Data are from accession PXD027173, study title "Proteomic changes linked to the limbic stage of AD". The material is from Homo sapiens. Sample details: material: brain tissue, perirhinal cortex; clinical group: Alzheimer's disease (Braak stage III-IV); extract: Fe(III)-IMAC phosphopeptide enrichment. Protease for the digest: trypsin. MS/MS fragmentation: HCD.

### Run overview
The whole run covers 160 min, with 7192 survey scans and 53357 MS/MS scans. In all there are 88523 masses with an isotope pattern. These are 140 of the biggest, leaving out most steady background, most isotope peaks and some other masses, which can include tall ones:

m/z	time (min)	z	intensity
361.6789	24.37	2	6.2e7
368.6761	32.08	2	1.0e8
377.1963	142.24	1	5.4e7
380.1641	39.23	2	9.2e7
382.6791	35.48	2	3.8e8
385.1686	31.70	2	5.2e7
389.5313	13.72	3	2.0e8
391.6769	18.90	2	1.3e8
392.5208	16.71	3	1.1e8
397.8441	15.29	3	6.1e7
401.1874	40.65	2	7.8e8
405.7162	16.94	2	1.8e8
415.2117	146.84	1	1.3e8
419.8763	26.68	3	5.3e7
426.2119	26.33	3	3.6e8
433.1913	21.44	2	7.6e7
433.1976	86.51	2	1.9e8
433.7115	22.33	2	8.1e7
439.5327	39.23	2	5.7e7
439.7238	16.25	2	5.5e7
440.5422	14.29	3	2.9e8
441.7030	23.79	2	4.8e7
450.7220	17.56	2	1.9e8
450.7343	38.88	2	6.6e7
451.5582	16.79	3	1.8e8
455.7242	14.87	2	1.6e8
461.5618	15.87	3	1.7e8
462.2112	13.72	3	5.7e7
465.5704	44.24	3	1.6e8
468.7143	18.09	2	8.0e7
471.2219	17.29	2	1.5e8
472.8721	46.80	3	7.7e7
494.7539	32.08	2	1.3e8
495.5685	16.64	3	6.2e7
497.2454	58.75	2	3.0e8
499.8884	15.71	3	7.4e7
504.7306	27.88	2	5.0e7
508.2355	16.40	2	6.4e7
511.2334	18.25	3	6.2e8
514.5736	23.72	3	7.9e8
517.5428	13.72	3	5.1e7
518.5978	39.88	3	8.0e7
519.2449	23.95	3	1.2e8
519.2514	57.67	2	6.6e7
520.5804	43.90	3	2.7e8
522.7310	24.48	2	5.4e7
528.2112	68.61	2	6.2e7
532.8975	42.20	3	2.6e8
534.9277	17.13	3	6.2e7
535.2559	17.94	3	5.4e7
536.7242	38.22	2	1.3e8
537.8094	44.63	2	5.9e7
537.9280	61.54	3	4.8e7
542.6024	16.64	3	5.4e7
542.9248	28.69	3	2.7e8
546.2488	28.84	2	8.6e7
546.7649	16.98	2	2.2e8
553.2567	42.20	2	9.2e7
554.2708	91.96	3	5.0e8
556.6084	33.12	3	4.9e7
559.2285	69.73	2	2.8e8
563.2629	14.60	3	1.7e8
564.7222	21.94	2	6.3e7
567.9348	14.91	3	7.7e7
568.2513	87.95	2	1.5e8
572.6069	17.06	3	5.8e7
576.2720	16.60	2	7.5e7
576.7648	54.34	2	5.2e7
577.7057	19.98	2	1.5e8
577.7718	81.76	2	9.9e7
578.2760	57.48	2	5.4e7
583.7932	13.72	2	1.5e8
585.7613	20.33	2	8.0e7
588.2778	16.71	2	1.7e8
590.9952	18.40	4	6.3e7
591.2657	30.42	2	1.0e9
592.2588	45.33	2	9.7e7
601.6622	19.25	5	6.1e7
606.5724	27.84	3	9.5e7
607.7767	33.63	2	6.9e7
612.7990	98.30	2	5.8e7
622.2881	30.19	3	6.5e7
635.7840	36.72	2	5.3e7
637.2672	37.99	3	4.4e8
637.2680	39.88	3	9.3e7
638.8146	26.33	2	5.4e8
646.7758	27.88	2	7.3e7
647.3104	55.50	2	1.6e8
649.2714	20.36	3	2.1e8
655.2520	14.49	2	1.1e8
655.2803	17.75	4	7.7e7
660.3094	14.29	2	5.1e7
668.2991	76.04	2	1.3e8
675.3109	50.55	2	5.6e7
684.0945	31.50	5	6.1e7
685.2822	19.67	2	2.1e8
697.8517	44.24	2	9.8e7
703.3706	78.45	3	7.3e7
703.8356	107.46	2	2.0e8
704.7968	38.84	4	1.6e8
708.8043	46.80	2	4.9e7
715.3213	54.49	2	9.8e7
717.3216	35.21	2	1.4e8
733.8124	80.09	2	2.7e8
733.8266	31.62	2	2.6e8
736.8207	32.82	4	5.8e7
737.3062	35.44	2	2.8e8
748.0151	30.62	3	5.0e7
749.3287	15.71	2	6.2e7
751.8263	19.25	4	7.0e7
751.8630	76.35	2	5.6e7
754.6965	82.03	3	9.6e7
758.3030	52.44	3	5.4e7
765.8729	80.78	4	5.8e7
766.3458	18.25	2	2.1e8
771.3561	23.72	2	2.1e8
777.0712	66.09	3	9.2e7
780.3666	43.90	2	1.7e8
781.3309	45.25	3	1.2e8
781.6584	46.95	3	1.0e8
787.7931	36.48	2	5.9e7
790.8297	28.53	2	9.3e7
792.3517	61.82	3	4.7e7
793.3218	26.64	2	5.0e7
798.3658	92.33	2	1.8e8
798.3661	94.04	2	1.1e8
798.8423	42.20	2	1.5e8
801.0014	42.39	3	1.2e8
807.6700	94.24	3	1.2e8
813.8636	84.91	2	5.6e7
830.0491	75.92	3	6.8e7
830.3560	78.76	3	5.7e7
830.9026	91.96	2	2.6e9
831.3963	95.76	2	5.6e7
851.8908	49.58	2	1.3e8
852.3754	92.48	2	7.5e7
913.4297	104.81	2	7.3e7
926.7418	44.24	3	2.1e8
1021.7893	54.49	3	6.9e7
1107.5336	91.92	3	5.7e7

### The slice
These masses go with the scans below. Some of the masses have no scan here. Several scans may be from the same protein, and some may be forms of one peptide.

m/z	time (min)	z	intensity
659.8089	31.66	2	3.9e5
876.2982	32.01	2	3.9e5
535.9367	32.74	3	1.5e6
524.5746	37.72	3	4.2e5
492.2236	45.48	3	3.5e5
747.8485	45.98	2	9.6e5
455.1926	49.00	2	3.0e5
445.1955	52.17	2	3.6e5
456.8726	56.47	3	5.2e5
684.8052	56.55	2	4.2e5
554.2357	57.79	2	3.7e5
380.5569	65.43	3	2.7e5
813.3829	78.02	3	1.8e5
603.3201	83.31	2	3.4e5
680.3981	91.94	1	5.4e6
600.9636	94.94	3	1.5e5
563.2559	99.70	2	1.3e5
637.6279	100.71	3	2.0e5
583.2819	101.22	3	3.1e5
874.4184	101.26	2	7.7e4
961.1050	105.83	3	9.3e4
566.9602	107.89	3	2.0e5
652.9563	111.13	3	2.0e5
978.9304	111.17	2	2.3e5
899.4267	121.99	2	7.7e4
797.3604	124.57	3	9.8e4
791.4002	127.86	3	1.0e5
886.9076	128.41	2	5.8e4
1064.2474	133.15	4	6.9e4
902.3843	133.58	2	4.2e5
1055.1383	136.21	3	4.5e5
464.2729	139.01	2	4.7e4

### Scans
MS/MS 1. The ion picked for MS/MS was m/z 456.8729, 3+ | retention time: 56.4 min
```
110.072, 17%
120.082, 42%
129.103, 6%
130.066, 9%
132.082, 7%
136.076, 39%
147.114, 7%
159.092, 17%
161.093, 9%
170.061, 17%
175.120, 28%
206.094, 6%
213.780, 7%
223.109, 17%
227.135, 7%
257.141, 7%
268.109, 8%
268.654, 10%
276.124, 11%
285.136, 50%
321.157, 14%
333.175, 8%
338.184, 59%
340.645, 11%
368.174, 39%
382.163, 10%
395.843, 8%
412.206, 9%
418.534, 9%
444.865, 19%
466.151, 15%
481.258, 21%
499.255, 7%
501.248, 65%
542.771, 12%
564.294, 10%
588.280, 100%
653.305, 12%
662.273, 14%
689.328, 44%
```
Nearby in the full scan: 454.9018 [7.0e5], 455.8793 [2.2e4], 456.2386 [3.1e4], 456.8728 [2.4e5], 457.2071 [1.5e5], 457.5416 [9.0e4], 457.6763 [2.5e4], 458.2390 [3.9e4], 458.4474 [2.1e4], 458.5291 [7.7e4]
Identified fragments:
- 110.07: immonium H
- 120.08: immonium F
- 136.08: immonium Y
- 175.12: y1
- 257.14: a2
- 285.14: b2
- 321.16: y2-17
- 338.18: y2
- 340.65: b5^2
- 368.17: b3-98
- 382.16: b6-18^2
- 466.15: b3
- 481.26: b4-98
- 501.25: y3
- 588.28: y4
- 662.27: b5-18
- 689.33: y5
First choice: FHT(+79.97)ITTSYYR
Confidence in the match: 0.99
From: Ras-related protein Rab-10 (RAB10, P61026)

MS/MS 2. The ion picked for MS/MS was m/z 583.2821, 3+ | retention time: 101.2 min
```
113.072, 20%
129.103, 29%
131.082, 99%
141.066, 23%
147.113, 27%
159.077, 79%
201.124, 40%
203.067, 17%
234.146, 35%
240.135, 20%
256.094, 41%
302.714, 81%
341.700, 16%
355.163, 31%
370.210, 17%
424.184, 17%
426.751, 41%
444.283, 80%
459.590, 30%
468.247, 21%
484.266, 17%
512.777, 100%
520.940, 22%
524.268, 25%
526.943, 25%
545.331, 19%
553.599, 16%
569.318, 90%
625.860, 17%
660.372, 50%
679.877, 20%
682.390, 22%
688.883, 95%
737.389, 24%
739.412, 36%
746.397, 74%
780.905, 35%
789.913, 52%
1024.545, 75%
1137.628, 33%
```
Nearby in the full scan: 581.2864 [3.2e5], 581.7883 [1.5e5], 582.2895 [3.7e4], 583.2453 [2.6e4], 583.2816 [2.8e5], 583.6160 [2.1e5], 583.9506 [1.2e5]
Identified fragments:
- 129.10: y1-18
- 131.08: a2
- 141.07: b2-18
- 147.11: y1
- 159.08: b2
- 201.12: internal LS
- 203.07: internal SD
- 234.15: y2
- 256.09: b3-18
- 341.70: y6^2
- 370.21: y7^2
- 426.75: y8^2
- 444.28: y4
- 484.27: y9^2
- 512.78: y10^2
- 545.33: y5
- 569.32: y11^2
- 625.86: y12^2
- 660.37: y13-98^2
- 682.39: y6
- 688.88: y14-98^2
- 739.41: y7
- 746.40: y15-98^2
- 789.91: y16-98^2
- 1024.55: y10
- 1137.63: y11
First choice: ASDGS(+79.97)LLGDLGHTPLSK
Confidence in the match: 0.99
From: Calsenilin (KCNIP3, Q9Y2W7)

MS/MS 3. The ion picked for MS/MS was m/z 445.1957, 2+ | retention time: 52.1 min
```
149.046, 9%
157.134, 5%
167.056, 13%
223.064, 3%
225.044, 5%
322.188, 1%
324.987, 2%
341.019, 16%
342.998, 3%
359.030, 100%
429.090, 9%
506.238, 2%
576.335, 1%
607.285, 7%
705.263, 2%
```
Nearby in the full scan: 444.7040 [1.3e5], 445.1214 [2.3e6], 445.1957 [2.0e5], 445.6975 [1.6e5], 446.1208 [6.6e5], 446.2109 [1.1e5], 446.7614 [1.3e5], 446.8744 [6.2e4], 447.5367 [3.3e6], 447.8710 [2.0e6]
Identified fragments:
- 157.13: a2
- 322.19: y2
- 506.24: y4-18
- 607.29: y5-98
- 705.26: y5
First choice: ALT(+79.97)DSFR
Confidence in the match: 0.45
Competing matches: ALTDS(+79.97)FR [0.45]
From: Sorcin (SRI, P30626)

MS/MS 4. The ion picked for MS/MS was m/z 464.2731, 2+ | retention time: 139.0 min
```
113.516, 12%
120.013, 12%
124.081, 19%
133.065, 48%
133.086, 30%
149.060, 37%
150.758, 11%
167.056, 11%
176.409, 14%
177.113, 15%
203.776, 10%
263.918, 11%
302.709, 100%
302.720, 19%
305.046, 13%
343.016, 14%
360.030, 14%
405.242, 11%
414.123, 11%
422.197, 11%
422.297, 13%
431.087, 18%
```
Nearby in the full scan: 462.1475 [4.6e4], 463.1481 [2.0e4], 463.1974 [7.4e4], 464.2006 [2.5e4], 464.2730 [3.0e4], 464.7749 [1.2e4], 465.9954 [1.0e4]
Identified fragments: none made
First choice: no peptide assigned

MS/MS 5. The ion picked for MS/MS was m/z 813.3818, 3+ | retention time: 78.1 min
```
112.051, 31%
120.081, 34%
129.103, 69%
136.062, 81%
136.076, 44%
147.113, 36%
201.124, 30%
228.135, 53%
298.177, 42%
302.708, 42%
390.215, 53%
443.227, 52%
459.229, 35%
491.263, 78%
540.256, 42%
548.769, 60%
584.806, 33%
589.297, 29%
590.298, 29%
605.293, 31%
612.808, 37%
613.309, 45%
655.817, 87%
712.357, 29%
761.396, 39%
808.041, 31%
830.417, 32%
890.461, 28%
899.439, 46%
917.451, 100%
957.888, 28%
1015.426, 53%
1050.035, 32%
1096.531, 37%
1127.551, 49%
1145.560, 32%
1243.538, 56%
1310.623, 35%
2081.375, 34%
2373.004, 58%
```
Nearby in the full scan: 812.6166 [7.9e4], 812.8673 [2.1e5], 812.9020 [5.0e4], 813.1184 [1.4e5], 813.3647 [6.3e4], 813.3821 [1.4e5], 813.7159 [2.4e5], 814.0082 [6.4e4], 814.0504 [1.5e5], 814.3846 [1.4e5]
Identified fragments:
- 129.10: y1-18
- 147.11: y1
- 201.12: internal IS
- 298.18: b3
- 390.22: y3
- 459.23: y10-98^2
- 491.26: y4
- 540.26: b10-17^2
- 548.77: b10^2
- 589.30: b11-18^2
- 655.82: b12^2
- 712.36: b13^2
- 761.40: y8
- 830.42: y9-98
- 917.45: y10-98
- 1015.43: y10
- 1096.53: b10
- 1145.56: y12-98
- 1243.54: y12
- 1310.62: b12
First choice: TPVKEPNSENVDISS(+79.97)GGGVTGWK
Confidence in the match: 0.85
From: Ras-related protein Rab-10 (RAB10, P61026)

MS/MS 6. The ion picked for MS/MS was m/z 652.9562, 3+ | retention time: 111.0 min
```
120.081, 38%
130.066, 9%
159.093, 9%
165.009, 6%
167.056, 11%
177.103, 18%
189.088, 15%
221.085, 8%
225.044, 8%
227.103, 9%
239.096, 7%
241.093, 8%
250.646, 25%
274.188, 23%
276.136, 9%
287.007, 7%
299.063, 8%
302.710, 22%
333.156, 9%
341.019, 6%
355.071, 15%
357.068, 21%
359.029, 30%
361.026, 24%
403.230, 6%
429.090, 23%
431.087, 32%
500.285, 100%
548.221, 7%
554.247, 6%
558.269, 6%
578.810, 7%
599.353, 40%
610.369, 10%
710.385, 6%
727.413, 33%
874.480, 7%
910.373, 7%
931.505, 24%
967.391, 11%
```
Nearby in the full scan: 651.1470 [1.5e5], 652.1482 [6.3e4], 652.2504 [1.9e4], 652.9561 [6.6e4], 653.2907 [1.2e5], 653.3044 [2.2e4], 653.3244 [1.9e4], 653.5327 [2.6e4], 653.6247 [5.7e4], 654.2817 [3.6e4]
Identified fragments:
- 120.08: immonium F
- 159.09: immonium W
- 189.09: b2
- 227.10: internal PE
- 250.65: y4^2
- 274.19: y2
- 276.14: internal FQ
- 333.16: internal GFQ
- 403.23: y3
- 500.29: y4
- 558.27: internal PGAGFQ
- 578.81: y11^2
- 599.35: y5
- 710.39: y6-17
- 727.41: y6
- 874.48: y7
- 931.51: y8
First choice: TSGWDSS(+79.97)PGAGFQVPEVR
Confidence in the match: 0.75
Competing matches: TSGWDS(+79.97)SPGAGFQVPEVR [0.20]
From: MAP6 domain-containing protein 1 (MAP6D1, Q9H9H5)

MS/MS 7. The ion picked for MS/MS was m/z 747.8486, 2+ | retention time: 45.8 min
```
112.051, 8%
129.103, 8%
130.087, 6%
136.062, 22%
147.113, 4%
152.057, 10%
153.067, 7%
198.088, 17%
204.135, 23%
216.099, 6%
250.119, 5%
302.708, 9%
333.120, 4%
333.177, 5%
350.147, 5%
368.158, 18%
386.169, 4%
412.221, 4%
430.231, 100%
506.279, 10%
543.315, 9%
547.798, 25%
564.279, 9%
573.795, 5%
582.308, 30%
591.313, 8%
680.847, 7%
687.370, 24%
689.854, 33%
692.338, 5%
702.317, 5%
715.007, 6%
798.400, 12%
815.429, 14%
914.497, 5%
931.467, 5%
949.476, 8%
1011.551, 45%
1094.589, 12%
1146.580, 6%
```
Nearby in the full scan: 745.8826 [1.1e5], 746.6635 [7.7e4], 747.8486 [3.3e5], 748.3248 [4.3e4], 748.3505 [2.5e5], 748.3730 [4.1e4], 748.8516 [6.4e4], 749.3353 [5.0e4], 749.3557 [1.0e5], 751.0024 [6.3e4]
Identified fragments:
- 129.10: y1-18
- 130.09: y1-17
- 147.11: y1
- 198.09: b3-18
- 204.14: y2
- 216.10: b3
- 333.18: y3
- 386.17: b5-98
- 412.22: y4-18
- 430.23: y4
- 506.28: y10^2
- 543.32: y5
- 547.80: y11-98^2
- 591.31: y12-98^2
- 687.37: y7
- 798.40: y8-17
- 815.43: y8
- 914.50: y9
- 1011.55: y10
- 1094.59: y11-98
First choice: GSAST(+79.97)PVQGSIPEGK
Confidence in the match: 0.98
From: Arf-GAP domain and FG repeat-containing protein 2 (AGFG2, O95081)

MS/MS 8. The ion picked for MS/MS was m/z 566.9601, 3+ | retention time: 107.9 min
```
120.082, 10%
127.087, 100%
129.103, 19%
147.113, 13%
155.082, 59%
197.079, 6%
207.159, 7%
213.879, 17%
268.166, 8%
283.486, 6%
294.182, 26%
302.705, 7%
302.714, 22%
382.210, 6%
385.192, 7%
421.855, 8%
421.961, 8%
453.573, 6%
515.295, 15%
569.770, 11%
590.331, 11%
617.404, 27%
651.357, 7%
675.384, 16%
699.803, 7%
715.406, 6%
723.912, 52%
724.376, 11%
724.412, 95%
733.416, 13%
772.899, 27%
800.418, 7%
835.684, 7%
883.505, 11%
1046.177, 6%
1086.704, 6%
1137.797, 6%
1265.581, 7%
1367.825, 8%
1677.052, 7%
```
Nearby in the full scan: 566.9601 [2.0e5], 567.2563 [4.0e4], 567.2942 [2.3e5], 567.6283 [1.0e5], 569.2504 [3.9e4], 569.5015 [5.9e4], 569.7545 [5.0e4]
Identified fragments:
- 120.08: immonium F
- 127.09: a2
- 129.10: y1-18
- 147.11: y1
- 155.08: b2
- 268.17: internal PGL
- 294.18: y2
- 382.21: internal PGLN
- 590.33: y10-98^2
- 617.40: y5
- 675.38: y12-98^2
- 723.91: y13-98^2
- 724.38: y12^2
- 772.90: y13^2
- 883.51: y7
First choice: GPPGLNS(+79.97)IHEPLLFK
Confidence in the match: 0.99
From: Leucine-rich repeat-containing protein 4B (LRRC4B, Q9NT99)

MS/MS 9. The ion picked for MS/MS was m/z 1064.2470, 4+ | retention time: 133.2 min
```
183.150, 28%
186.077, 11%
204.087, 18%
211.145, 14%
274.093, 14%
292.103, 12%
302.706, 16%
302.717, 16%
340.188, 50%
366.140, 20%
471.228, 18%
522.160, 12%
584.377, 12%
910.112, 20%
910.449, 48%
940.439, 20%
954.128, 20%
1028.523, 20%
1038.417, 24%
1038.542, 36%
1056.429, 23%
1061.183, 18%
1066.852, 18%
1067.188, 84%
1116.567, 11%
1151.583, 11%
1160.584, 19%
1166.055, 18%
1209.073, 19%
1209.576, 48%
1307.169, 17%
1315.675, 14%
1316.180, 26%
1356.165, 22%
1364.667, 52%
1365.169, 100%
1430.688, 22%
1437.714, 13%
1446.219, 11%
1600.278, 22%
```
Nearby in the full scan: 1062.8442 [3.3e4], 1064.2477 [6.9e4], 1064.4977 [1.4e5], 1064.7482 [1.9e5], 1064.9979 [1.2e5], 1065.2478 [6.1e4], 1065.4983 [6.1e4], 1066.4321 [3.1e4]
Identified fragments:
- 340.19: internal PIE
- 471.23: internal PIEM
- 522.16: b5-18
- 584.38: y5
- 910.11: y25^3
- 910.45: y25^3 13C
- 1038.42: b10-18
- 1038.54: y19^2
- 1056.43: b10
- 1066.85: y29^3
- 1116.57: y21-98^2
- 1209.07: y22^2
- 1209.58: y22^2 13C
- 1315.68: y25-98^2
- 1316.18: y25-98^2 13C
- 1356.17: y25-17^2
- 1364.67: y25^2
- 1365.17: y25^2 13C
First choice: SSS(+79.97)PTSSLTQPIEMPTLSSS(+79.97)PTEERPTVGPGQQDNPLLK
Confidence in the match: 0.30
Competing matches: S(+79.97)SSPTSSLTQPIEMPTLSSS(+79.97)PTEERPTVGPGQQDNPLLK [0.05]; SS(+79.97)SPTSSLTQPIEMPTLSSS(+79.97)PTEERPTVGPGQQDNPLLK [0.05]
From: Lysine-specific demethylase 3B (KDM3B, Q7LBC6), if the peptide is right

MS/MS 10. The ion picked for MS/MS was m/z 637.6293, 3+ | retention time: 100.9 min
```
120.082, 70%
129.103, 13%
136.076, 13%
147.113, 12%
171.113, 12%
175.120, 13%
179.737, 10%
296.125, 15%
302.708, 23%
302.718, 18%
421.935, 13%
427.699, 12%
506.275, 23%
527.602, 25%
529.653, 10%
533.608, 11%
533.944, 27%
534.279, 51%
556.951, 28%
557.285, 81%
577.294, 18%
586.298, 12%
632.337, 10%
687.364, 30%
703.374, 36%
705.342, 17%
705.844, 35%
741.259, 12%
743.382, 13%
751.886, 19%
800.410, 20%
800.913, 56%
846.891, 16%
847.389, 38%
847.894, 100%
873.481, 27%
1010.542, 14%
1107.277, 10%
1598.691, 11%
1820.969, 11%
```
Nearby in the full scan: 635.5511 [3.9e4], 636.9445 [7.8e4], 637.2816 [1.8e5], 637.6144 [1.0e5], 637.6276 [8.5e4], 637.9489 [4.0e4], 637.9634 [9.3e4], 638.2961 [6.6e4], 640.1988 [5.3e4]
Identified fragments:
- 136.08: immonium Y
- 175.12: y1
- 533.94: y14^3
- 534.28: y14^3 13C
- 632.34: y5
- 687.36: y12^2
- 703.37: y6
- 751.89: y13^2
- 800.41: y14^2
- 873.48: y8
- 1010.54: y9
First choice: GSS(+79.97)PESYIHGIAESQLR
Confidence in the match: 0.75
Competing matches: GS(+79.97)SPESYIHGIAESQLR [0.25]
From: Dedicator of cytokinesis protein 11 (DOCK11, Q5JSL3)

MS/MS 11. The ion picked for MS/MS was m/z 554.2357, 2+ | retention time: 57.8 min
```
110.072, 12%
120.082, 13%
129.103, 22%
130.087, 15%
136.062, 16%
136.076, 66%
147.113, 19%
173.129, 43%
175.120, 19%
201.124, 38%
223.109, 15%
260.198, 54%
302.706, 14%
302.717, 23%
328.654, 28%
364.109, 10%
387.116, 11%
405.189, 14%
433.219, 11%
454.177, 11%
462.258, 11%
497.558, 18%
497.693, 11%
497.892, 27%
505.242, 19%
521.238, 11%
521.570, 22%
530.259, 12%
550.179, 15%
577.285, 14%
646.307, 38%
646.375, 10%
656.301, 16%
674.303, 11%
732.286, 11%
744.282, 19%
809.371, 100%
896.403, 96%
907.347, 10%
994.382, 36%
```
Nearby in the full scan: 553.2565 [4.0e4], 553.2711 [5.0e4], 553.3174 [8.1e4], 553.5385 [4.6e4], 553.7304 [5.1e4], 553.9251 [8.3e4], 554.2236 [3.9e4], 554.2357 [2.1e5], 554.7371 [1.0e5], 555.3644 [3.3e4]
Identified fragments:
- 129.10: y1-18
- 130.09: y1-17
- 136.08: immonium Y
- 147.11: y1
- 173.13: a2
- 201.12: b2
- 260.20: y2
- 405.19: y7-98^2
- 454.18: y7^2
- 462.26: y4
- 497.69: y8^2
- 505.24: parent-98^2
- 577.29: y5
- 646.31: y6-98
- 744.28: y6
- 809.37: y7-98
- 896.40: y8-98
- 907.35: y7
- 994.38: y8
First choice: LSYS(+79.97)DSDLK
Confidence in the match: 0.99
From: Protein tyrosine phosphatase domain-containing protein 1 (PTPDC1, A2A3K4)

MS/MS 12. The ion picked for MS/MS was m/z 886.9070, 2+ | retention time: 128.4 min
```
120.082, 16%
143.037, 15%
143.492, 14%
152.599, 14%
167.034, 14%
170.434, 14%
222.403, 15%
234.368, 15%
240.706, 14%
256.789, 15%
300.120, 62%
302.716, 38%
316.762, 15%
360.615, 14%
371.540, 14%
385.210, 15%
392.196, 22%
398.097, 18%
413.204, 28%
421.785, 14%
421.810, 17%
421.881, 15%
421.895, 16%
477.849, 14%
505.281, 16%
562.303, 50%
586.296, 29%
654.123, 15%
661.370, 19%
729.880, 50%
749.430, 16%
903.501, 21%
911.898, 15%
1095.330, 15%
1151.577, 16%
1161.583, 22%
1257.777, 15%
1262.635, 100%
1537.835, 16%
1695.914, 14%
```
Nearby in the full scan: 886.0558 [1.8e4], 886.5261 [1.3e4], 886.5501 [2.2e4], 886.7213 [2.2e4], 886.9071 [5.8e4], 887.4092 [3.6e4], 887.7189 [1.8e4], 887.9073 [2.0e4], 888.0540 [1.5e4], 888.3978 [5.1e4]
Identified fragments:
- 300.12: b3-98
- 392.20: y3
- 398.10: b3
- 413.20: b4-98
- 505.28: y4
- 562.30: y5
- 661.37: y6
- 729.88: y13-18^2
- 903.50: y8
- 1161.58: y10
- 1262.64: y11
First choice: S(+79.97)ETITEEELVGLMNK
Confidence in the match: 0.60
Competing matches: SET(+79.97)ITEEELVGLMNK [0.35]
From: Carbonyl reductase [NADPH] 1 (CBR1, P16152)

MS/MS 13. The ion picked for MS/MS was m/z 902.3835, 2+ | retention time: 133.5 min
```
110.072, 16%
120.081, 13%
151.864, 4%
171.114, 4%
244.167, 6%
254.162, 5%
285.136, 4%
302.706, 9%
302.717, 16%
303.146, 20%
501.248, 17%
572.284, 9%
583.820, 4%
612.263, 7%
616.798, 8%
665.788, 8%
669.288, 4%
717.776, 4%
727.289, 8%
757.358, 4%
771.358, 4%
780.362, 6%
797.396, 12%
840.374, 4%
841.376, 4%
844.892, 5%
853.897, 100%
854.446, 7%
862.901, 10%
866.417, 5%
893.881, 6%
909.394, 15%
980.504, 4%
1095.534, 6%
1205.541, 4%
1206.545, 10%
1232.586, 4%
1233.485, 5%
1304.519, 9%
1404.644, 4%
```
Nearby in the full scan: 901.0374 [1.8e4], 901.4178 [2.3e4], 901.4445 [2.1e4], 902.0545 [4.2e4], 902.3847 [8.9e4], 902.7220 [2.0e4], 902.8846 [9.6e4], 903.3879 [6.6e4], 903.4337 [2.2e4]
Identified fragments: none made
First choice: unidentified

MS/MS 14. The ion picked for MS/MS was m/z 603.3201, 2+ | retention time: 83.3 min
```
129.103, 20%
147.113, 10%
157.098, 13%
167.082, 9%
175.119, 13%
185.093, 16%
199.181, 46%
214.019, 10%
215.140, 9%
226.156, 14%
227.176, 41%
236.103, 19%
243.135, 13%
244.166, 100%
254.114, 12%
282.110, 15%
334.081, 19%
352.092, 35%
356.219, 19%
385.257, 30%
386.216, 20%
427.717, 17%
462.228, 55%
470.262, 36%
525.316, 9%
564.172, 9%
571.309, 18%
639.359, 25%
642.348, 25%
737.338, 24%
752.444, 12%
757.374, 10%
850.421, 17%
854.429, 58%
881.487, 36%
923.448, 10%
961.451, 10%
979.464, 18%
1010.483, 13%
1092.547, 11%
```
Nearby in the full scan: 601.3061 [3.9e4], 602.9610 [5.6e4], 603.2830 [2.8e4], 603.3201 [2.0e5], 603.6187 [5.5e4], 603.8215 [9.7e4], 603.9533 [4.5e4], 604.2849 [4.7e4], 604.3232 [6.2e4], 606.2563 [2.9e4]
Identified fragments:
- 175.12: y1
- 199.18: a2
- 227.18: b2
- 356.22: b3
- 385.26: y3
- 470.26: internal LEIN
- 525.32: y5-98
- 639.36: y6-98
- 737.34: y6
- 752.44: y7-98
- 850.42: y7
- 881.49: y8-98
- 961.45: y8-18
- 979.46: y8
- 1092.55: y9
First choice: ILEINGT(+79.97)PIR
Confidence in the match: 0.99
From: Isoform 4 of LIM domain kinase 1 (LIMK1, P53667-4) (or a close relative)

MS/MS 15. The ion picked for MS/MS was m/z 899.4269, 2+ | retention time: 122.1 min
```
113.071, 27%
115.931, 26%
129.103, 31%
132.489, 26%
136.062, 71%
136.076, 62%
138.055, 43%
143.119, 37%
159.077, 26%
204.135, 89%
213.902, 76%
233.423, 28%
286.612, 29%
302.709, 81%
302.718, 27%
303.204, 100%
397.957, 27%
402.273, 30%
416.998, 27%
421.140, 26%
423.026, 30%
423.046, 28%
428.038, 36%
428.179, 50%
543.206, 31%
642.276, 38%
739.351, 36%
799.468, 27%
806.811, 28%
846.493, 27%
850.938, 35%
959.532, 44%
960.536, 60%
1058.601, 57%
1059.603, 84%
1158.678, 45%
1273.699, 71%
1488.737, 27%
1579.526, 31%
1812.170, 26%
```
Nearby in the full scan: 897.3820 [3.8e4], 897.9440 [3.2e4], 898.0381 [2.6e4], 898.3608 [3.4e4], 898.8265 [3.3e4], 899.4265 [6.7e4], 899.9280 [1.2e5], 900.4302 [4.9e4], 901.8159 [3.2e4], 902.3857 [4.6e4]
Identified fragments:
- 129.10: y1-18
- 159.08: b2
- 204.14: y2
- 303.20: y3
- 402.27: y4
- 428.18: b5-98
- 543.21: b6-98
- 642.28: b7-98
- 959.53: y9
- 1058.60: y10
First choice: SAT(+79.97)DADVVNSGWLVVGK
Confidence in the match: 0.60
Competing matches: S(+79.97)ATDADVVNSGWLVVGK [0.35]
From: Golgi-specific brefeldin A-resistance guanine nucleotide exchange factor 1 (GBF1, Q92538)

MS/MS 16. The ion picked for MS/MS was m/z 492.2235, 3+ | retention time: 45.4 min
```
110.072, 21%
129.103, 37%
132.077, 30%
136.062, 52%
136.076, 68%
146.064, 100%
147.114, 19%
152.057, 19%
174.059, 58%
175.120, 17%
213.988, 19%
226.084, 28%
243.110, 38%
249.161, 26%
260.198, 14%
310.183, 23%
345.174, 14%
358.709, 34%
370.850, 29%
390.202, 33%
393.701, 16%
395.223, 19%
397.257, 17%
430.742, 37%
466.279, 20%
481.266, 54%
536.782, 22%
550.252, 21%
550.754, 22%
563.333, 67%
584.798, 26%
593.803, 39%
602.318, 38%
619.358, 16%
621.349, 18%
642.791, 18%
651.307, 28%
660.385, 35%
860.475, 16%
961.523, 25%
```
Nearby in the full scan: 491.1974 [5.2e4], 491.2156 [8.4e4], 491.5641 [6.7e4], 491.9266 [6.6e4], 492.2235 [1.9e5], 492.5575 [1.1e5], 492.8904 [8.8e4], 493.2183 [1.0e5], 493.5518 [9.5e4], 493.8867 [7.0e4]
Identified fragments:
- 110.07: immonium H
- 129.10: y1-18
- 146.06: a1
- 147.11: y1
- 174.06: b1
- 260.20: y2
- 395.22: y7-98^2
- 397.26: y3
- 430.74: y8-98^2
- 481.27: y9-98^2
- 602.32: y11-98^2
- 621.35: y5
- 642.79: y11-17^2
- 651.31: y11^2
- 860.48: y8-98
- 961.52: y9-98
First choice: (+42.01)-MNQTAS(+79.97)VSHHIK
Confidence in the match: 0.98
From: Inactive dipeptidyl peptidase 10 (DPP10, Q8N608)

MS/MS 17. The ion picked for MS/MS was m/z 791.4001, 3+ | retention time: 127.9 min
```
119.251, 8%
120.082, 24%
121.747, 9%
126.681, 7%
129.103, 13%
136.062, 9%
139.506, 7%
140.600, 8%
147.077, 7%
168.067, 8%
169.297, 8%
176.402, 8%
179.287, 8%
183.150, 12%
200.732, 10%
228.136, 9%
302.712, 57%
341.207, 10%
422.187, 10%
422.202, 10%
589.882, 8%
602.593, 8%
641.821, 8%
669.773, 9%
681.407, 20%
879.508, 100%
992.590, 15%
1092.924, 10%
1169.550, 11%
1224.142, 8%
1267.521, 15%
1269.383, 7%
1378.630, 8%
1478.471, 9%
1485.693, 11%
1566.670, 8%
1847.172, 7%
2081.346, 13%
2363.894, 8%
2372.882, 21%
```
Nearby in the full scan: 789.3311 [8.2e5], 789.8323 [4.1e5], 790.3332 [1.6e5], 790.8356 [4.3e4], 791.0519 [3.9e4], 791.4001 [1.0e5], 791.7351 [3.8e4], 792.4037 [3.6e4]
Identified fragments:
- 341.21: y7^2
- 681.41: y7
- 879.51: y9
- 992.59: y10
- 1169.55: b14-98
- 1267.52: b14
First choice: ASLDSAGGSGSS(+79.97)PILLPTPVVGGPR
Confidence in the match: 0.30
Competing matches: ASLDS(+79.97)AGGSGSSPILLPTPVVGGPR [0.10]; AS(+79.97)LDSAGGSGSSPILLPTPVVGGPR [0.10]; ASLDSAGGSGS(+79.97)SPILLPTPVVGGPR [0.05]
From: Rhotekin (RTKN, Q9BST9), if the peptide is right

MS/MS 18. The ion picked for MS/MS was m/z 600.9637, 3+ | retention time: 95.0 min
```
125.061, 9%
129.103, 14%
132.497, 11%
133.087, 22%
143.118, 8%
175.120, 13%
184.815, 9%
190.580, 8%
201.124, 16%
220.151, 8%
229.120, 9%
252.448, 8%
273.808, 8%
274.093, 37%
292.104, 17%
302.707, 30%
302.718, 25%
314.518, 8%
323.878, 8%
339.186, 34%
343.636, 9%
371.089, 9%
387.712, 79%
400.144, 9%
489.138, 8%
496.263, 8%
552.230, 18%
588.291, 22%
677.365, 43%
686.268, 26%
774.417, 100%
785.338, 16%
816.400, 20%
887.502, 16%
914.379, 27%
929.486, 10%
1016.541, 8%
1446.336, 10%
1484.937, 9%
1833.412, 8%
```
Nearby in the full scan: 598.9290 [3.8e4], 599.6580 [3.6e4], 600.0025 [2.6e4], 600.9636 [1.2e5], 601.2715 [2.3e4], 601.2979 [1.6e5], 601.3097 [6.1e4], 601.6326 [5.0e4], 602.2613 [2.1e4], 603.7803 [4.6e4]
Identified fragments:
- 175.12: y1
- 201.12: internal VE-28
- 229.12: internal VE
- 339.19: y5^2
- 343.64: b6^2
- 387.71: y6^2
- 588.29: b6-98
- 677.37: y5
- 686.27: b6
- 774.42: y6
- 785.34: b7
- 816.40: b8-98
- 887.50: y7
- 914.38: b8
- 929.49: b9-98
- 1016.54: y8
First choice: GHVS(+79.97)PQVELPPYLER
Confidence in the match: 0.90
From: WD and tetratricopeptide repeats protein 1 (WDTC1, Q8N5D0)

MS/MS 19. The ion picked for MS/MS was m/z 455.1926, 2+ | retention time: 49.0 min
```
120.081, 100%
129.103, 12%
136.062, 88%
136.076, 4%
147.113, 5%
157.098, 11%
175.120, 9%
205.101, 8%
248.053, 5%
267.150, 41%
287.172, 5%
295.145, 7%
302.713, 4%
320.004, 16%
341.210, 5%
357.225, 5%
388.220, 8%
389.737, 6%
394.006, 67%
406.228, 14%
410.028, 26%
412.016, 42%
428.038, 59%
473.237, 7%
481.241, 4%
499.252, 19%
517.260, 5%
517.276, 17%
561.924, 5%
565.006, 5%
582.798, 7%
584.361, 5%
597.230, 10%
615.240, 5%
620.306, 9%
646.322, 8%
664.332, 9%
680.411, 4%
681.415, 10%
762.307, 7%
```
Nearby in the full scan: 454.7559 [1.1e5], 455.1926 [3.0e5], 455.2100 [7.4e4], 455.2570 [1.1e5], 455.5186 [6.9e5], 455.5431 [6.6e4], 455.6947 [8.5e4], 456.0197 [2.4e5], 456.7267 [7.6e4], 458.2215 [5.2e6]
Identified fragments:
- 120.08: immonium F
- 129.10: y1-18
- 147.11: y1
- 267.15: a2
- 287.17: y3-98
- 295.15: b2
- 388.22: y4-98
- 517.26: y5-98
- 597.23: y5-18
- 615.24: y5
- 664.33: y6-98
- 762.31: y6
First choice: FFETS(+79.97)AK
Confidence in the match: 0.95
Competing matches: FFET(+79.97)SAK [0.05]
From: Ras-related protein Rab-10 (RAB10, P61026) (or a close relative)

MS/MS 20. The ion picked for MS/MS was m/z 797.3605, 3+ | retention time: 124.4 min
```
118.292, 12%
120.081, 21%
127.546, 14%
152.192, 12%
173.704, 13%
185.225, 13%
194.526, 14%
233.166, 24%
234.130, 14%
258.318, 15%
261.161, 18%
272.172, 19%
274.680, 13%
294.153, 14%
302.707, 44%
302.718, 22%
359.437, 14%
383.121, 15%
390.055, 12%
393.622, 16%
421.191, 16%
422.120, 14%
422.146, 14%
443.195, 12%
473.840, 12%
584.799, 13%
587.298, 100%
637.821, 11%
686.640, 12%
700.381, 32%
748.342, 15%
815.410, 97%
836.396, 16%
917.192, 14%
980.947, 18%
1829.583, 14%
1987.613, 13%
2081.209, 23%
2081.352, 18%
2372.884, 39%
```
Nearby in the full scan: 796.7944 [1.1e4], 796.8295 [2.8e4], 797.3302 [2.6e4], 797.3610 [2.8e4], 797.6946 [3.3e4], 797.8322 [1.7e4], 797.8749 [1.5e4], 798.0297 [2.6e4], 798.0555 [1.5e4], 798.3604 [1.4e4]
Identified fragments:
- 120.08: immonium F
- 233.17: a2
- 261.16: b2
- 272.17: y2
- 294.15: y5^2
- 421.19: b3
- 587.30: y5
- 700.38: y6
- 815.41: y7
- 836.40: y15-98^2
First choice: FIC(+57.02)VTPTTC(+57.02)S(+79.97)NTIDLPMSPR
Confidence in the match: 0.40
Competing matches: FIC(+57.02)VTPTTC(+57.02)SNT(+79.97)IDLPMSPR [0.20]; FIC(+57.02)VTPTT(+79.97)C(+57.02)SNTIDLPMSPR [0.15]; FIC(+57.02)VTPT(+79.97)TC(+57.02)SNTIDLPMSPR [0.10]
From: Signal transducer and activator of transcription 3 (STAT3, P40763)

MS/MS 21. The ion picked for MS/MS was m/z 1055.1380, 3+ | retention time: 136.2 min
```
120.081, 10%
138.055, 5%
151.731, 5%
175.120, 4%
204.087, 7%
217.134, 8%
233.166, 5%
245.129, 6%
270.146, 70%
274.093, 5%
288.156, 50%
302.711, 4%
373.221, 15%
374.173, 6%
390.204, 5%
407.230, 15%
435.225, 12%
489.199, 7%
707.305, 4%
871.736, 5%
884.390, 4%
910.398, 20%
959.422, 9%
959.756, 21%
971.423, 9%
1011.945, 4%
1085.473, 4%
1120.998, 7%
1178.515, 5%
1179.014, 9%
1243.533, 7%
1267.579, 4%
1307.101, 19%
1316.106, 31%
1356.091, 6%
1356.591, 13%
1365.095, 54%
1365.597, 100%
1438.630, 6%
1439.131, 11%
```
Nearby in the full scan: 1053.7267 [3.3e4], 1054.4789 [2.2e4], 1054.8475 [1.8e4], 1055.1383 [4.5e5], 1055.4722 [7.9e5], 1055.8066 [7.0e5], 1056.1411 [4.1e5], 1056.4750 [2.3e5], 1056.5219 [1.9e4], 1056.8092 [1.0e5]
Identified fragments:
- 120.08: immonium F
- 175.12: y1
- 217.13: internal FP-28
- 245.13: internal FP
- 270.15: b3-18
- 288.16: b3
- 373.22: y3
- 374.17: internal PFE
- 407.23: a4
- 435.23: b4
- 489.20: internal PFED
- 707.31: internal PFEDAF
- 884.39: y8
- 959.42: y26^3
- 959.76: y26^3 13C
- 971.42: y9
- 1011.95: y19^2
- 1085.47: y20^2
- 1121.00: y21^2
- 1178.52: y22^2
- 1179.01: y22^2 13C
- 1267.58: y24-98^2
- 1316.11: y25-98^2
- 1356.09: y25-18^2
- 1356.59: y25-17^2
- 1365.10: y25^2
- 1365.60: y25^2 13C
- 1438.63: y26^2
- 1439.13: y26^2 13C
First choice: SSLFPFEDAFLDDSHGDQALSSGLSS(+79.97)PTR
Confidence in the match: 0.60
Competing matches: SSLFPFEDAFLDDSHGDQALSSGLS(+79.97)SPTR [0.15]; SSLFPFEDAFLDDSHGDQALSS(+79.97)GLSSPTR [0.10]; SSLFPFEDAFLDDSHGDQALS(+79.97)SGLSSPTR [0.05]
From: Isoform 2 of Cytoplasmic polyadenylation element-binding protein 3 (CPEB3, Q8NE35-2)

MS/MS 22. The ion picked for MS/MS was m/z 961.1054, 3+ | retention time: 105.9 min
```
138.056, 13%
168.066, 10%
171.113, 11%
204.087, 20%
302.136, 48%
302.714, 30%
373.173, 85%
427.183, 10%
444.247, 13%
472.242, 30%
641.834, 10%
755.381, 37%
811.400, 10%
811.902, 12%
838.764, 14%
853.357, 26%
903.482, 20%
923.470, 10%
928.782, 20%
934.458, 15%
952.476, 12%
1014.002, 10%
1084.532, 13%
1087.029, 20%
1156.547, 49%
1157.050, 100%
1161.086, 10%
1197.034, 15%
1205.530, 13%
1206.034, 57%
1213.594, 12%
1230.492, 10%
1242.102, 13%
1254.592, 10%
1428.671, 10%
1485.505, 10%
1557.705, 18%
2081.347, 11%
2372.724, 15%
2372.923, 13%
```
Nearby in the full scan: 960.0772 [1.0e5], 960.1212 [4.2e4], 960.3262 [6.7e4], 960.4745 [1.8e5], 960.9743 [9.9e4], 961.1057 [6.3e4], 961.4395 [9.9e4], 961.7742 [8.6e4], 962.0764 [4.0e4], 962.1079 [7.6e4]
Identified fragments:
- 302.14: b3
- 373.17: b4
- 427.18: y9^2
- 444.25: a5
- 472.24: b5
- 755.38: y9-98
- 853.36: y9
- 1156.55: y23-98^2
- 1157.05: y23-98^2 13C
- 1205.53: y23^2
First choice: SDVAVPLTLHGYSDLDSEEPGTGGAAS(+79.97)R
Confidence in the match: 0.45
Competing matches: SDVAVPLTLHGYSDLDSEEPGT(+79.97)GGAASR [0.15]
From: MAP6 domain-containing protein 1 (MAP6D1, Q9H9H5), if the peptide is right

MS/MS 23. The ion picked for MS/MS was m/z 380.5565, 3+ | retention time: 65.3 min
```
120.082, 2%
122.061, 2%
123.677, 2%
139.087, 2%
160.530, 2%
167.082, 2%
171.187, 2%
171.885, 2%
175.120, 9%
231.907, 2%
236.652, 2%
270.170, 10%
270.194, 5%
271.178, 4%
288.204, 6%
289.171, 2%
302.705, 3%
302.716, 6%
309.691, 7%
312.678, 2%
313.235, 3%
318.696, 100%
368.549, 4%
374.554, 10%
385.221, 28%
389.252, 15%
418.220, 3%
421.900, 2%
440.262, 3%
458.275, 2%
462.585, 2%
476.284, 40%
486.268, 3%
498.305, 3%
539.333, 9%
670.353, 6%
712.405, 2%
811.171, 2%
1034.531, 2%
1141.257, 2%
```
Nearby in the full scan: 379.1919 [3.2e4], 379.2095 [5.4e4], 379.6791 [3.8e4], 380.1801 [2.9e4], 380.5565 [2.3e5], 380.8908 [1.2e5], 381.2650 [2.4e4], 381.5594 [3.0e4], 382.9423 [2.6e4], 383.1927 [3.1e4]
Identified fragments: none made
First choice: unknown

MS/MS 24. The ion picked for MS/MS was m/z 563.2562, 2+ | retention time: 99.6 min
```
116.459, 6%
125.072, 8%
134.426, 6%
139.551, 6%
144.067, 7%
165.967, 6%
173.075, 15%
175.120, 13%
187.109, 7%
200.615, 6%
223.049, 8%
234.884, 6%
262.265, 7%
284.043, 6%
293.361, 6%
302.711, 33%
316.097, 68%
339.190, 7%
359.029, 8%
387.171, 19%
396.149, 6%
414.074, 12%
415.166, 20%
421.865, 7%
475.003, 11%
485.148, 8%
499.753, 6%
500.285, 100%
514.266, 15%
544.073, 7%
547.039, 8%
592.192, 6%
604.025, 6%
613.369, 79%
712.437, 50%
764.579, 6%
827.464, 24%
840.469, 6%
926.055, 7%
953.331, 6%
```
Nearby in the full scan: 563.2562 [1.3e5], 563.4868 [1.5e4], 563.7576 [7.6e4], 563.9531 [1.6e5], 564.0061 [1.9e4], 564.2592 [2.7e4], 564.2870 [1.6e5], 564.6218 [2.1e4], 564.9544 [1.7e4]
Identified fragments:
- 175.12: y1
- 316.10: b3-98
- 414.07: b3
- 415.17: b4-98
- 500.29: y4
- 514.27: parent-98^2
- 613.37: y5
- 712.44: y6
- 827.46: y7
First choice: S(+79.97)MDVLPLDR
Confidence in the match: 0.99
From: Receptor-type tyrosine-protein phosphatase T (PTPRT, O14522)

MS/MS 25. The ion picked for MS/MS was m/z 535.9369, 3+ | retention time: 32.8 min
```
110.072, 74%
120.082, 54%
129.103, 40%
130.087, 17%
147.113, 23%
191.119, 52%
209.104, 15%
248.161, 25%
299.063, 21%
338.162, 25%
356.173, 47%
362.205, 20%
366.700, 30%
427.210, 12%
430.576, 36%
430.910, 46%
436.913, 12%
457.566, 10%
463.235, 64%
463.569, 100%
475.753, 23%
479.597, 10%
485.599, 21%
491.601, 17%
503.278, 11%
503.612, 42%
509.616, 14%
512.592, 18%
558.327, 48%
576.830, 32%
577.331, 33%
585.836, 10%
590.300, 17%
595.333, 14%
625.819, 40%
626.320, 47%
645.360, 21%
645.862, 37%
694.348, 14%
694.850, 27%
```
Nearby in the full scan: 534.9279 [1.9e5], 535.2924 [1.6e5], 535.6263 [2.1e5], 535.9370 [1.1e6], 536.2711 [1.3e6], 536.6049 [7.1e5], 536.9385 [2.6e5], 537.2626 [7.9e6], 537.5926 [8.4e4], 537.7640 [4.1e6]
Identified fragments:
- 110.07: immonium H
- 120.08: immonium F
- 129.10: y1-18
- 130.09: y1-17
- 147.11: y1
- 191.12: a2
- 209.10: internal HA
- 248.16: y2
- 338.16: b3-18
- 356.17: b3
- 362.21: y3
- 427.21: b4
- 463.24: y12^3
- 463.57: y12^3 13C
- 475.75: b9-98^2
- 503.28: parent-98^3
- 558.33: y5
- 576.83: y11-98^2
- 577.33: y11-98^2 13C
- 590.30: y10^2
- 625.82: y11^2
- 626.32: y11^2 13C
- 645.36: y12-98^2
- 694.35: y12^2
First choice: AFHAALRNS(+79.97)PVNTK
Confidence in the match: 0.99
From: Actin-related protein 2/3 complex subunit 5-like protein (ARPC5L, Q9BPX5)

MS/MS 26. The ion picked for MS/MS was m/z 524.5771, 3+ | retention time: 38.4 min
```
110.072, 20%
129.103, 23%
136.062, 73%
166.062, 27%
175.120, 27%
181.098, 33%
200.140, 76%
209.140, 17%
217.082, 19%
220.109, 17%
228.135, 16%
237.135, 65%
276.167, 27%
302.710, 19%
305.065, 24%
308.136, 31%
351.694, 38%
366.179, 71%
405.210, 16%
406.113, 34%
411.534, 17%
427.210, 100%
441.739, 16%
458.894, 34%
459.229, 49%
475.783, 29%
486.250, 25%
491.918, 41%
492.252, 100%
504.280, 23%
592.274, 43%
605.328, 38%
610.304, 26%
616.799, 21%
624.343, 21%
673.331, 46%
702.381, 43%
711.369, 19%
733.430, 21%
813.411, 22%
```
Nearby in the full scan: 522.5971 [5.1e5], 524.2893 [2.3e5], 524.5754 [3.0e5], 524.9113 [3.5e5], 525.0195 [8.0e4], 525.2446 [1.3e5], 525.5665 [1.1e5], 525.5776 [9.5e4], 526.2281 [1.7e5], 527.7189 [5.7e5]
Identified fragments:
- 110.07: immonium H
- 175.12: y1
- 209.14: a2
- 237.14: b2
- 276.17: y2
- 351.69: y6^2
- 366.18: b3
- 405.21: y3
- 441.74: y8-98^2
- 491.92: parent-98^3
- 504.28: y4
- 592.27: b5
- 605.33: y5
- 702.38: y6
First choice: VHEPEPT(+79.97)PTVETR
Confidence in the match: 0.99
From: Monocarboxylate transporter 8 (SLC16A2, P36021)

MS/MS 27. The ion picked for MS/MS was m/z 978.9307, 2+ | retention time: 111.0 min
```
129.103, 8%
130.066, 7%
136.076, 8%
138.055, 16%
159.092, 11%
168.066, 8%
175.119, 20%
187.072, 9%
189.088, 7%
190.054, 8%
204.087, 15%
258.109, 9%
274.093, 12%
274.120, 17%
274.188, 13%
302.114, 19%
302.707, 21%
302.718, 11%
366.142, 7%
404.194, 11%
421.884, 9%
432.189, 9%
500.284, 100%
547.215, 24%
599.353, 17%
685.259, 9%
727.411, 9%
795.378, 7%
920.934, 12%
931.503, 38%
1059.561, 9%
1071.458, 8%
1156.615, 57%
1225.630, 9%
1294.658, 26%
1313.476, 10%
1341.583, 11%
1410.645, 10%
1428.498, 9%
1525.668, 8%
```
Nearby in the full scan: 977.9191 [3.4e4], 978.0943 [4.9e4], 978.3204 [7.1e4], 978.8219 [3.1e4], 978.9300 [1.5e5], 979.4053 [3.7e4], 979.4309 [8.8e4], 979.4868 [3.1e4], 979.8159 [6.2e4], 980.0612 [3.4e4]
Identified fragments:
- 159.09: immonium W
- 175.12: y1
- 189.09: b2
- 274.12: internal WD-28
- 274.19: y2
- 302.11: internal WD
- 404.19: a4
- 432.19: b4
- 500.28: y4
- 547.22: b5
- 599.35: y5
- 727.41: y6
- 931.50: y8
- 1059.56: y10
- 1156.62: y11
- 1225.63: y12-98
- 1410.65: y13
- 1525.67: y14
First choice: TSGWDSS(+79.97)PGAGFQVPEVR
Confidence in the match: 0.95
From: MAP6 domain-containing protein 1 (MAP6D1, Q9H9H5)

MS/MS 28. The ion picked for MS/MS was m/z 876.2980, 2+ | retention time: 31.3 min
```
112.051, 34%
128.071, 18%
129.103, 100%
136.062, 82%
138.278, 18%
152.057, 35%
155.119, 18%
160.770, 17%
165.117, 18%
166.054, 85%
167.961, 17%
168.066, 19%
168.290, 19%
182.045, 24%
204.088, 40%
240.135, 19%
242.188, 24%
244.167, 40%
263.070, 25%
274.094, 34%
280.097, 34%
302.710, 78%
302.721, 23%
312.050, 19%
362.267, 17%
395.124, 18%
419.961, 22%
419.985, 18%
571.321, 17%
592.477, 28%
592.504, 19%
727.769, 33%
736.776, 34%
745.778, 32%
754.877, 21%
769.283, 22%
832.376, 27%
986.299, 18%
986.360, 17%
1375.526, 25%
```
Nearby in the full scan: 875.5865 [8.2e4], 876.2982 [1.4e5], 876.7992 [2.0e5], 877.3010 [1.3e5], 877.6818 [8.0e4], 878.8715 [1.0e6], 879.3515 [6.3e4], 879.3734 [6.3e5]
Identified fragments:
- 166.05: y1
- 263.07: y2-17
- 280.10: y2
- 395.12: y3
First choice: ESLKEEDES(+79.97)DDDNM(+15.99)
Confidence in the match: 0.30
Competing matches: ES(+79.97)LKEEDESDDDNM(+15.99) [0.25]
From: Proteasome subunit alpha type-3 (PSMA3, P25788), if the peptide is right

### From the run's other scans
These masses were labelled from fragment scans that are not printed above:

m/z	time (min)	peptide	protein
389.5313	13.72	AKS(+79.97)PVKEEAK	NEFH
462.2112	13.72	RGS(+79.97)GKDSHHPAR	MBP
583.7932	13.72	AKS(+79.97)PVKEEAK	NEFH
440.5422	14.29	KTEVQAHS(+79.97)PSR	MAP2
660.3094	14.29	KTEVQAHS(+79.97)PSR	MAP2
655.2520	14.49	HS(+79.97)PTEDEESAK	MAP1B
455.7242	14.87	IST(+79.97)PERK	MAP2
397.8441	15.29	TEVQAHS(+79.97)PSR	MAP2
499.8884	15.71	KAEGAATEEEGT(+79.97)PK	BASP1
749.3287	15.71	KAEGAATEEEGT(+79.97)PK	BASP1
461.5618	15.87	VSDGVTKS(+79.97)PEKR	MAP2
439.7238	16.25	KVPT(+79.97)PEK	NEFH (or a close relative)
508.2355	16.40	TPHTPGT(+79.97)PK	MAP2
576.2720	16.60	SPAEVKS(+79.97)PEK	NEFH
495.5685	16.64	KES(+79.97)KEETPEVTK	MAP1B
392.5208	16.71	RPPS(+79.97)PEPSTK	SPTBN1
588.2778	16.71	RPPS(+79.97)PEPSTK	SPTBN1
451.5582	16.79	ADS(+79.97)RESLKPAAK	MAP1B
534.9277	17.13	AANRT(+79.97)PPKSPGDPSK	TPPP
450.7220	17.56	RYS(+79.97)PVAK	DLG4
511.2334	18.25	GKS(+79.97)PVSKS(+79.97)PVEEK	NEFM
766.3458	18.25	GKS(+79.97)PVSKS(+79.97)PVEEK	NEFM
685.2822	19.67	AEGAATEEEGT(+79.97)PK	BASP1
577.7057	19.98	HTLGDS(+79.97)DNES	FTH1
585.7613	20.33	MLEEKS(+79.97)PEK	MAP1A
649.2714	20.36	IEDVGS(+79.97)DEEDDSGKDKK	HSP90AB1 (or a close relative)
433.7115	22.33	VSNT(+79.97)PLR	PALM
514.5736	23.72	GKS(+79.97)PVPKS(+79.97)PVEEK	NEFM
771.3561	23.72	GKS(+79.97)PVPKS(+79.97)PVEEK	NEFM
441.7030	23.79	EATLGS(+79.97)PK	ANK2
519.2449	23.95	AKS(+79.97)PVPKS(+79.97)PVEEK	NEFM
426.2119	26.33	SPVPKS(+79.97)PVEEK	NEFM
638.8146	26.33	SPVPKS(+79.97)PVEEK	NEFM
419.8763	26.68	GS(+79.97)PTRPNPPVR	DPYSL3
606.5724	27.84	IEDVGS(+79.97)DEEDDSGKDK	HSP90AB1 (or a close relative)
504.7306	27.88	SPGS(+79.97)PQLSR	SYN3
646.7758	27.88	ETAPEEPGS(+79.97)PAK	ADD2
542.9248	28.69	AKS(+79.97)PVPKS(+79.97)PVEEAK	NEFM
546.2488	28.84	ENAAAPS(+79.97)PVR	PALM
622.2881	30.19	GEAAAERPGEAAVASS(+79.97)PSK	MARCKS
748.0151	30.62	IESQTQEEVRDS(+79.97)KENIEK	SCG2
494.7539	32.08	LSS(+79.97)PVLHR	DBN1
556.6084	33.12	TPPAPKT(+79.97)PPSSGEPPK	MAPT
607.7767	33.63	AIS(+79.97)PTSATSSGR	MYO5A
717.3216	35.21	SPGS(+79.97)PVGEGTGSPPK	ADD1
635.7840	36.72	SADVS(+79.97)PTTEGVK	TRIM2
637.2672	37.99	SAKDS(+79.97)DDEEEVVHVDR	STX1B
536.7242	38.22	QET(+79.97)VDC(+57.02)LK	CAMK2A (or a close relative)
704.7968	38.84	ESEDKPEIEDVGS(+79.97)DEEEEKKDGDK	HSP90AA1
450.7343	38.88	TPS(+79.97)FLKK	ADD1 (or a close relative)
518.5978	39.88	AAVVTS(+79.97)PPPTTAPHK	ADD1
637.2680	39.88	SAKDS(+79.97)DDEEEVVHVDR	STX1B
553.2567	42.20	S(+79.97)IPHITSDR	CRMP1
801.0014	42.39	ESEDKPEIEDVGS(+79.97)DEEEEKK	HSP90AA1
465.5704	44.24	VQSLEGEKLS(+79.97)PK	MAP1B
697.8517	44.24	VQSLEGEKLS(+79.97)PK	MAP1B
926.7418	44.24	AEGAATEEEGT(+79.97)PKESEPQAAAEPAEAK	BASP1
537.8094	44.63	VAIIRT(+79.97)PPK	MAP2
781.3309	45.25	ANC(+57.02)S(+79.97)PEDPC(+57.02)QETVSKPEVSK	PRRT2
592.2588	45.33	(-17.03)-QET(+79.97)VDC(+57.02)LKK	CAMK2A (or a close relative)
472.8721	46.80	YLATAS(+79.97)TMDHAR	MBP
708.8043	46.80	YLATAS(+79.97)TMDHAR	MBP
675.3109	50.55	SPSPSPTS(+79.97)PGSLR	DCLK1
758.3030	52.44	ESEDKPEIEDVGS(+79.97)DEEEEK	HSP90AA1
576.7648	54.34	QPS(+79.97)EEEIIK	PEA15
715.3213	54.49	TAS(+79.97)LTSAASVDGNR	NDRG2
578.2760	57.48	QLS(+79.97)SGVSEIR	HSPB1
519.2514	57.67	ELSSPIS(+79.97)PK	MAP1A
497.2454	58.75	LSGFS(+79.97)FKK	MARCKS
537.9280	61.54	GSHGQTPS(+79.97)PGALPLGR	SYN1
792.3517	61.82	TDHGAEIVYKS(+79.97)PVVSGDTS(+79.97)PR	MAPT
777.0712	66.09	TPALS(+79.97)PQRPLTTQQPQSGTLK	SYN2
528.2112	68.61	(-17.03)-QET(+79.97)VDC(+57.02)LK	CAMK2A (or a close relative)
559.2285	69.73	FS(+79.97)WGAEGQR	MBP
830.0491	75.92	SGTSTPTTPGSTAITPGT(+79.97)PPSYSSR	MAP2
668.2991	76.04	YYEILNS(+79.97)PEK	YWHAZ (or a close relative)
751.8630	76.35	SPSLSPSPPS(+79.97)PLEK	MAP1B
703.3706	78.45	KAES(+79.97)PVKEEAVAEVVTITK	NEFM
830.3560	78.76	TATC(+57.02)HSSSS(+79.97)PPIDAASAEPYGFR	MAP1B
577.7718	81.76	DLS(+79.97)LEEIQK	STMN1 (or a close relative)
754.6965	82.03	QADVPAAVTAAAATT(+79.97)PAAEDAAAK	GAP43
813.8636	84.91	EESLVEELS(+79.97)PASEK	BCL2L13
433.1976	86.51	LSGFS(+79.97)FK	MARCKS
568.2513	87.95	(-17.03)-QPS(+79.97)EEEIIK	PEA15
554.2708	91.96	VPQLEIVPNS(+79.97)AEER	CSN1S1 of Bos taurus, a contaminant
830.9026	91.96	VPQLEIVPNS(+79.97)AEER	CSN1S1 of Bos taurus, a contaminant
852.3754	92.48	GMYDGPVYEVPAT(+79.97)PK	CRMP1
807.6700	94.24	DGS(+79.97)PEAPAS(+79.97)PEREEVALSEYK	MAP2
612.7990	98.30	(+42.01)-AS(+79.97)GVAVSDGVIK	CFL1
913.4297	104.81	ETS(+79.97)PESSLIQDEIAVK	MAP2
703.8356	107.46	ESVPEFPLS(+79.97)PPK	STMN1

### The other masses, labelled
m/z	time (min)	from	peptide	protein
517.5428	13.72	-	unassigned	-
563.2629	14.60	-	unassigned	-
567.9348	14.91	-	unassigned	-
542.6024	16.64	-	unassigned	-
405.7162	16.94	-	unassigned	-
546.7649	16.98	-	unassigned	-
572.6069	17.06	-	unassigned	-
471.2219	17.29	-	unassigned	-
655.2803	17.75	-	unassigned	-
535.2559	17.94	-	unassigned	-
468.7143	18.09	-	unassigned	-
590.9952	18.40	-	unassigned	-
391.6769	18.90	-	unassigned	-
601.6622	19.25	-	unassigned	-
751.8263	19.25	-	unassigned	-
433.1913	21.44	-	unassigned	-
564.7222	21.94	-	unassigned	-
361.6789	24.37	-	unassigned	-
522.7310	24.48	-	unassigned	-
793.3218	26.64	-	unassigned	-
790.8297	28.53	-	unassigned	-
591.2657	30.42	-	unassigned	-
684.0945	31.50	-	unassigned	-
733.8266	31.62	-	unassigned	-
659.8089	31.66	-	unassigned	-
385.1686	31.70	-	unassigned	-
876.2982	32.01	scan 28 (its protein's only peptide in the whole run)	ESLKEEDES(+79.97)DDDNM(+15.99) (only a guess)	PSMA3, if the peptide is right (rests on one peptide)
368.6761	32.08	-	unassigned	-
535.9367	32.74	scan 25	AFHAALRNS(+79.97)PVNTK	ARPC5L
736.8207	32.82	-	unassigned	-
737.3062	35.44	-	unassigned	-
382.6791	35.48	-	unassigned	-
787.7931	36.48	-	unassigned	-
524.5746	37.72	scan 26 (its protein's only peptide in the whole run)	VHEPEPT(+79.97)PTVETR	SLC16A2 (rests on one peptide)
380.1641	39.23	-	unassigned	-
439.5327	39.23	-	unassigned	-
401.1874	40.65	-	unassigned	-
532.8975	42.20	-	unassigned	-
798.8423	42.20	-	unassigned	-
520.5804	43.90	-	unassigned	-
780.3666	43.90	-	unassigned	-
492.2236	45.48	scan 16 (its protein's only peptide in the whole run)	(+42.01)-MNQTAS(+79.97)VSHHIK	DPP10 (rests on one peptide)
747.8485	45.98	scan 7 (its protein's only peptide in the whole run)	GSAST(+79.97)PVQGSIPEGK	AGFG2 (rests on one peptide)
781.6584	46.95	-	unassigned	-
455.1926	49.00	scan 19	FFETS(+79.97)AK (site uncertain)	RAB10 (or a close relative)
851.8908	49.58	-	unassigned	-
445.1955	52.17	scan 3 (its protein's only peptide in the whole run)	ALT(+79.97)DSFR (site uncertain)	SRI (rests on one peptide)
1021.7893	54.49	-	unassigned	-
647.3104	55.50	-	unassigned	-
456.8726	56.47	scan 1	FHT(+79.97)ITTSYYR	RAB10
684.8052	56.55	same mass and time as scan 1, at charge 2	FHT(+79.97)ITTSYYR	RAB10
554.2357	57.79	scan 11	LSYS(+79.97)DSDLK	PTPDC1
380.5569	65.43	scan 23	unassigned	-
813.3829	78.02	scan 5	TPVKEPNSENVDISS(+79.97)GGGVTGWK	RAB10
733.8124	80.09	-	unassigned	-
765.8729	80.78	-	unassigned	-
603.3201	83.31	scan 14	ILEINGT(+79.97)PIR	LIMK1 (or a close relative)
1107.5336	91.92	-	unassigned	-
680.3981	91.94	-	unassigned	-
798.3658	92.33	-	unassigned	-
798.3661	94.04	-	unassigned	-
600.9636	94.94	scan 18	GHVS(+79.97)PQVELPPYLER	WDTC1
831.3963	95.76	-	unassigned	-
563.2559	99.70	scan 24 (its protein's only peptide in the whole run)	S(+79.97)MDVLPLDR	PTPRT (rests on one peptide)
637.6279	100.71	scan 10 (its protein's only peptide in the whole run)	GSS(+79.97)PESYIHGIAESQLR (site uncertain)	DOCK11 (rests on one peptide)
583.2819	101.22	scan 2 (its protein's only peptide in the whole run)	ASDGS(+79.97)LLGDLGHTPLSK	KCNIP3 (rests on one peptide)
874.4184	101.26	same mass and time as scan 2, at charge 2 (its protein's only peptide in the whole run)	ASDGS(+79.97)LLGDLGHTPLSK	KCNIP3 (rests on one peptide)
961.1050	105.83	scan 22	SDVAVPLTLHGYSDLDSEEPGTGGAAS(+79.97)R (only a guess)	MAP6D1, if the peptide is right
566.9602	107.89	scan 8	GPPGLNS(+79.97)IHEPLLFK	LRRC4B
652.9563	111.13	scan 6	TSGWDSS(+79.97)PGAGFQVPEVR (site uncertain)	MAP6D1
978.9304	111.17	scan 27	TSGWDSS(+79.97)PGAGFQVPEVR	MAP6D1
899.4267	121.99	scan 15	SAT(+79.97)DADVVNSGWLVVGK (site uncertain)	GBF1
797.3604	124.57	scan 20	FIC(+57.02)VTPTTC(+57.02)S(+79.97)NTIDLPMSPR (site uncertain)	STAT3
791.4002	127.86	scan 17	ASLDSAGGSGSS(+79.97)PILLPTPVVGGPR (only a guess)	RTKN, if the peptide is right
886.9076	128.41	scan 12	S(+79.97)ETITEEELVGLMNK (site uncertain)	CBR1
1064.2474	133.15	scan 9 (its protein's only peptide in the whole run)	SSS(+79.97)PTSSLTQPIEMPTLSSS(+79.97)PTEERPTVGPGQQDNPLLK (only a guess)	KDM3B, if the peptide is right (rests on one peptide)
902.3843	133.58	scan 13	unassigned	-
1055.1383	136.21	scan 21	SSLFPFEDAFLDDSHGDQALSSGLSS(+79.97)PTR (site uncertain)	CPEB3
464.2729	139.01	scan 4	unassigned	-
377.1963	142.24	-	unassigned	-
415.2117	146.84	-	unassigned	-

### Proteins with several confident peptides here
- Scans 1, 5 and 19: 3 peptides of Ras-related protein Rab-10 (RAB10, P61026). These scans cover residues 71-80, 148-154 and 174-196 of its 200 residues. 1 of the peptides could also come from a close relative.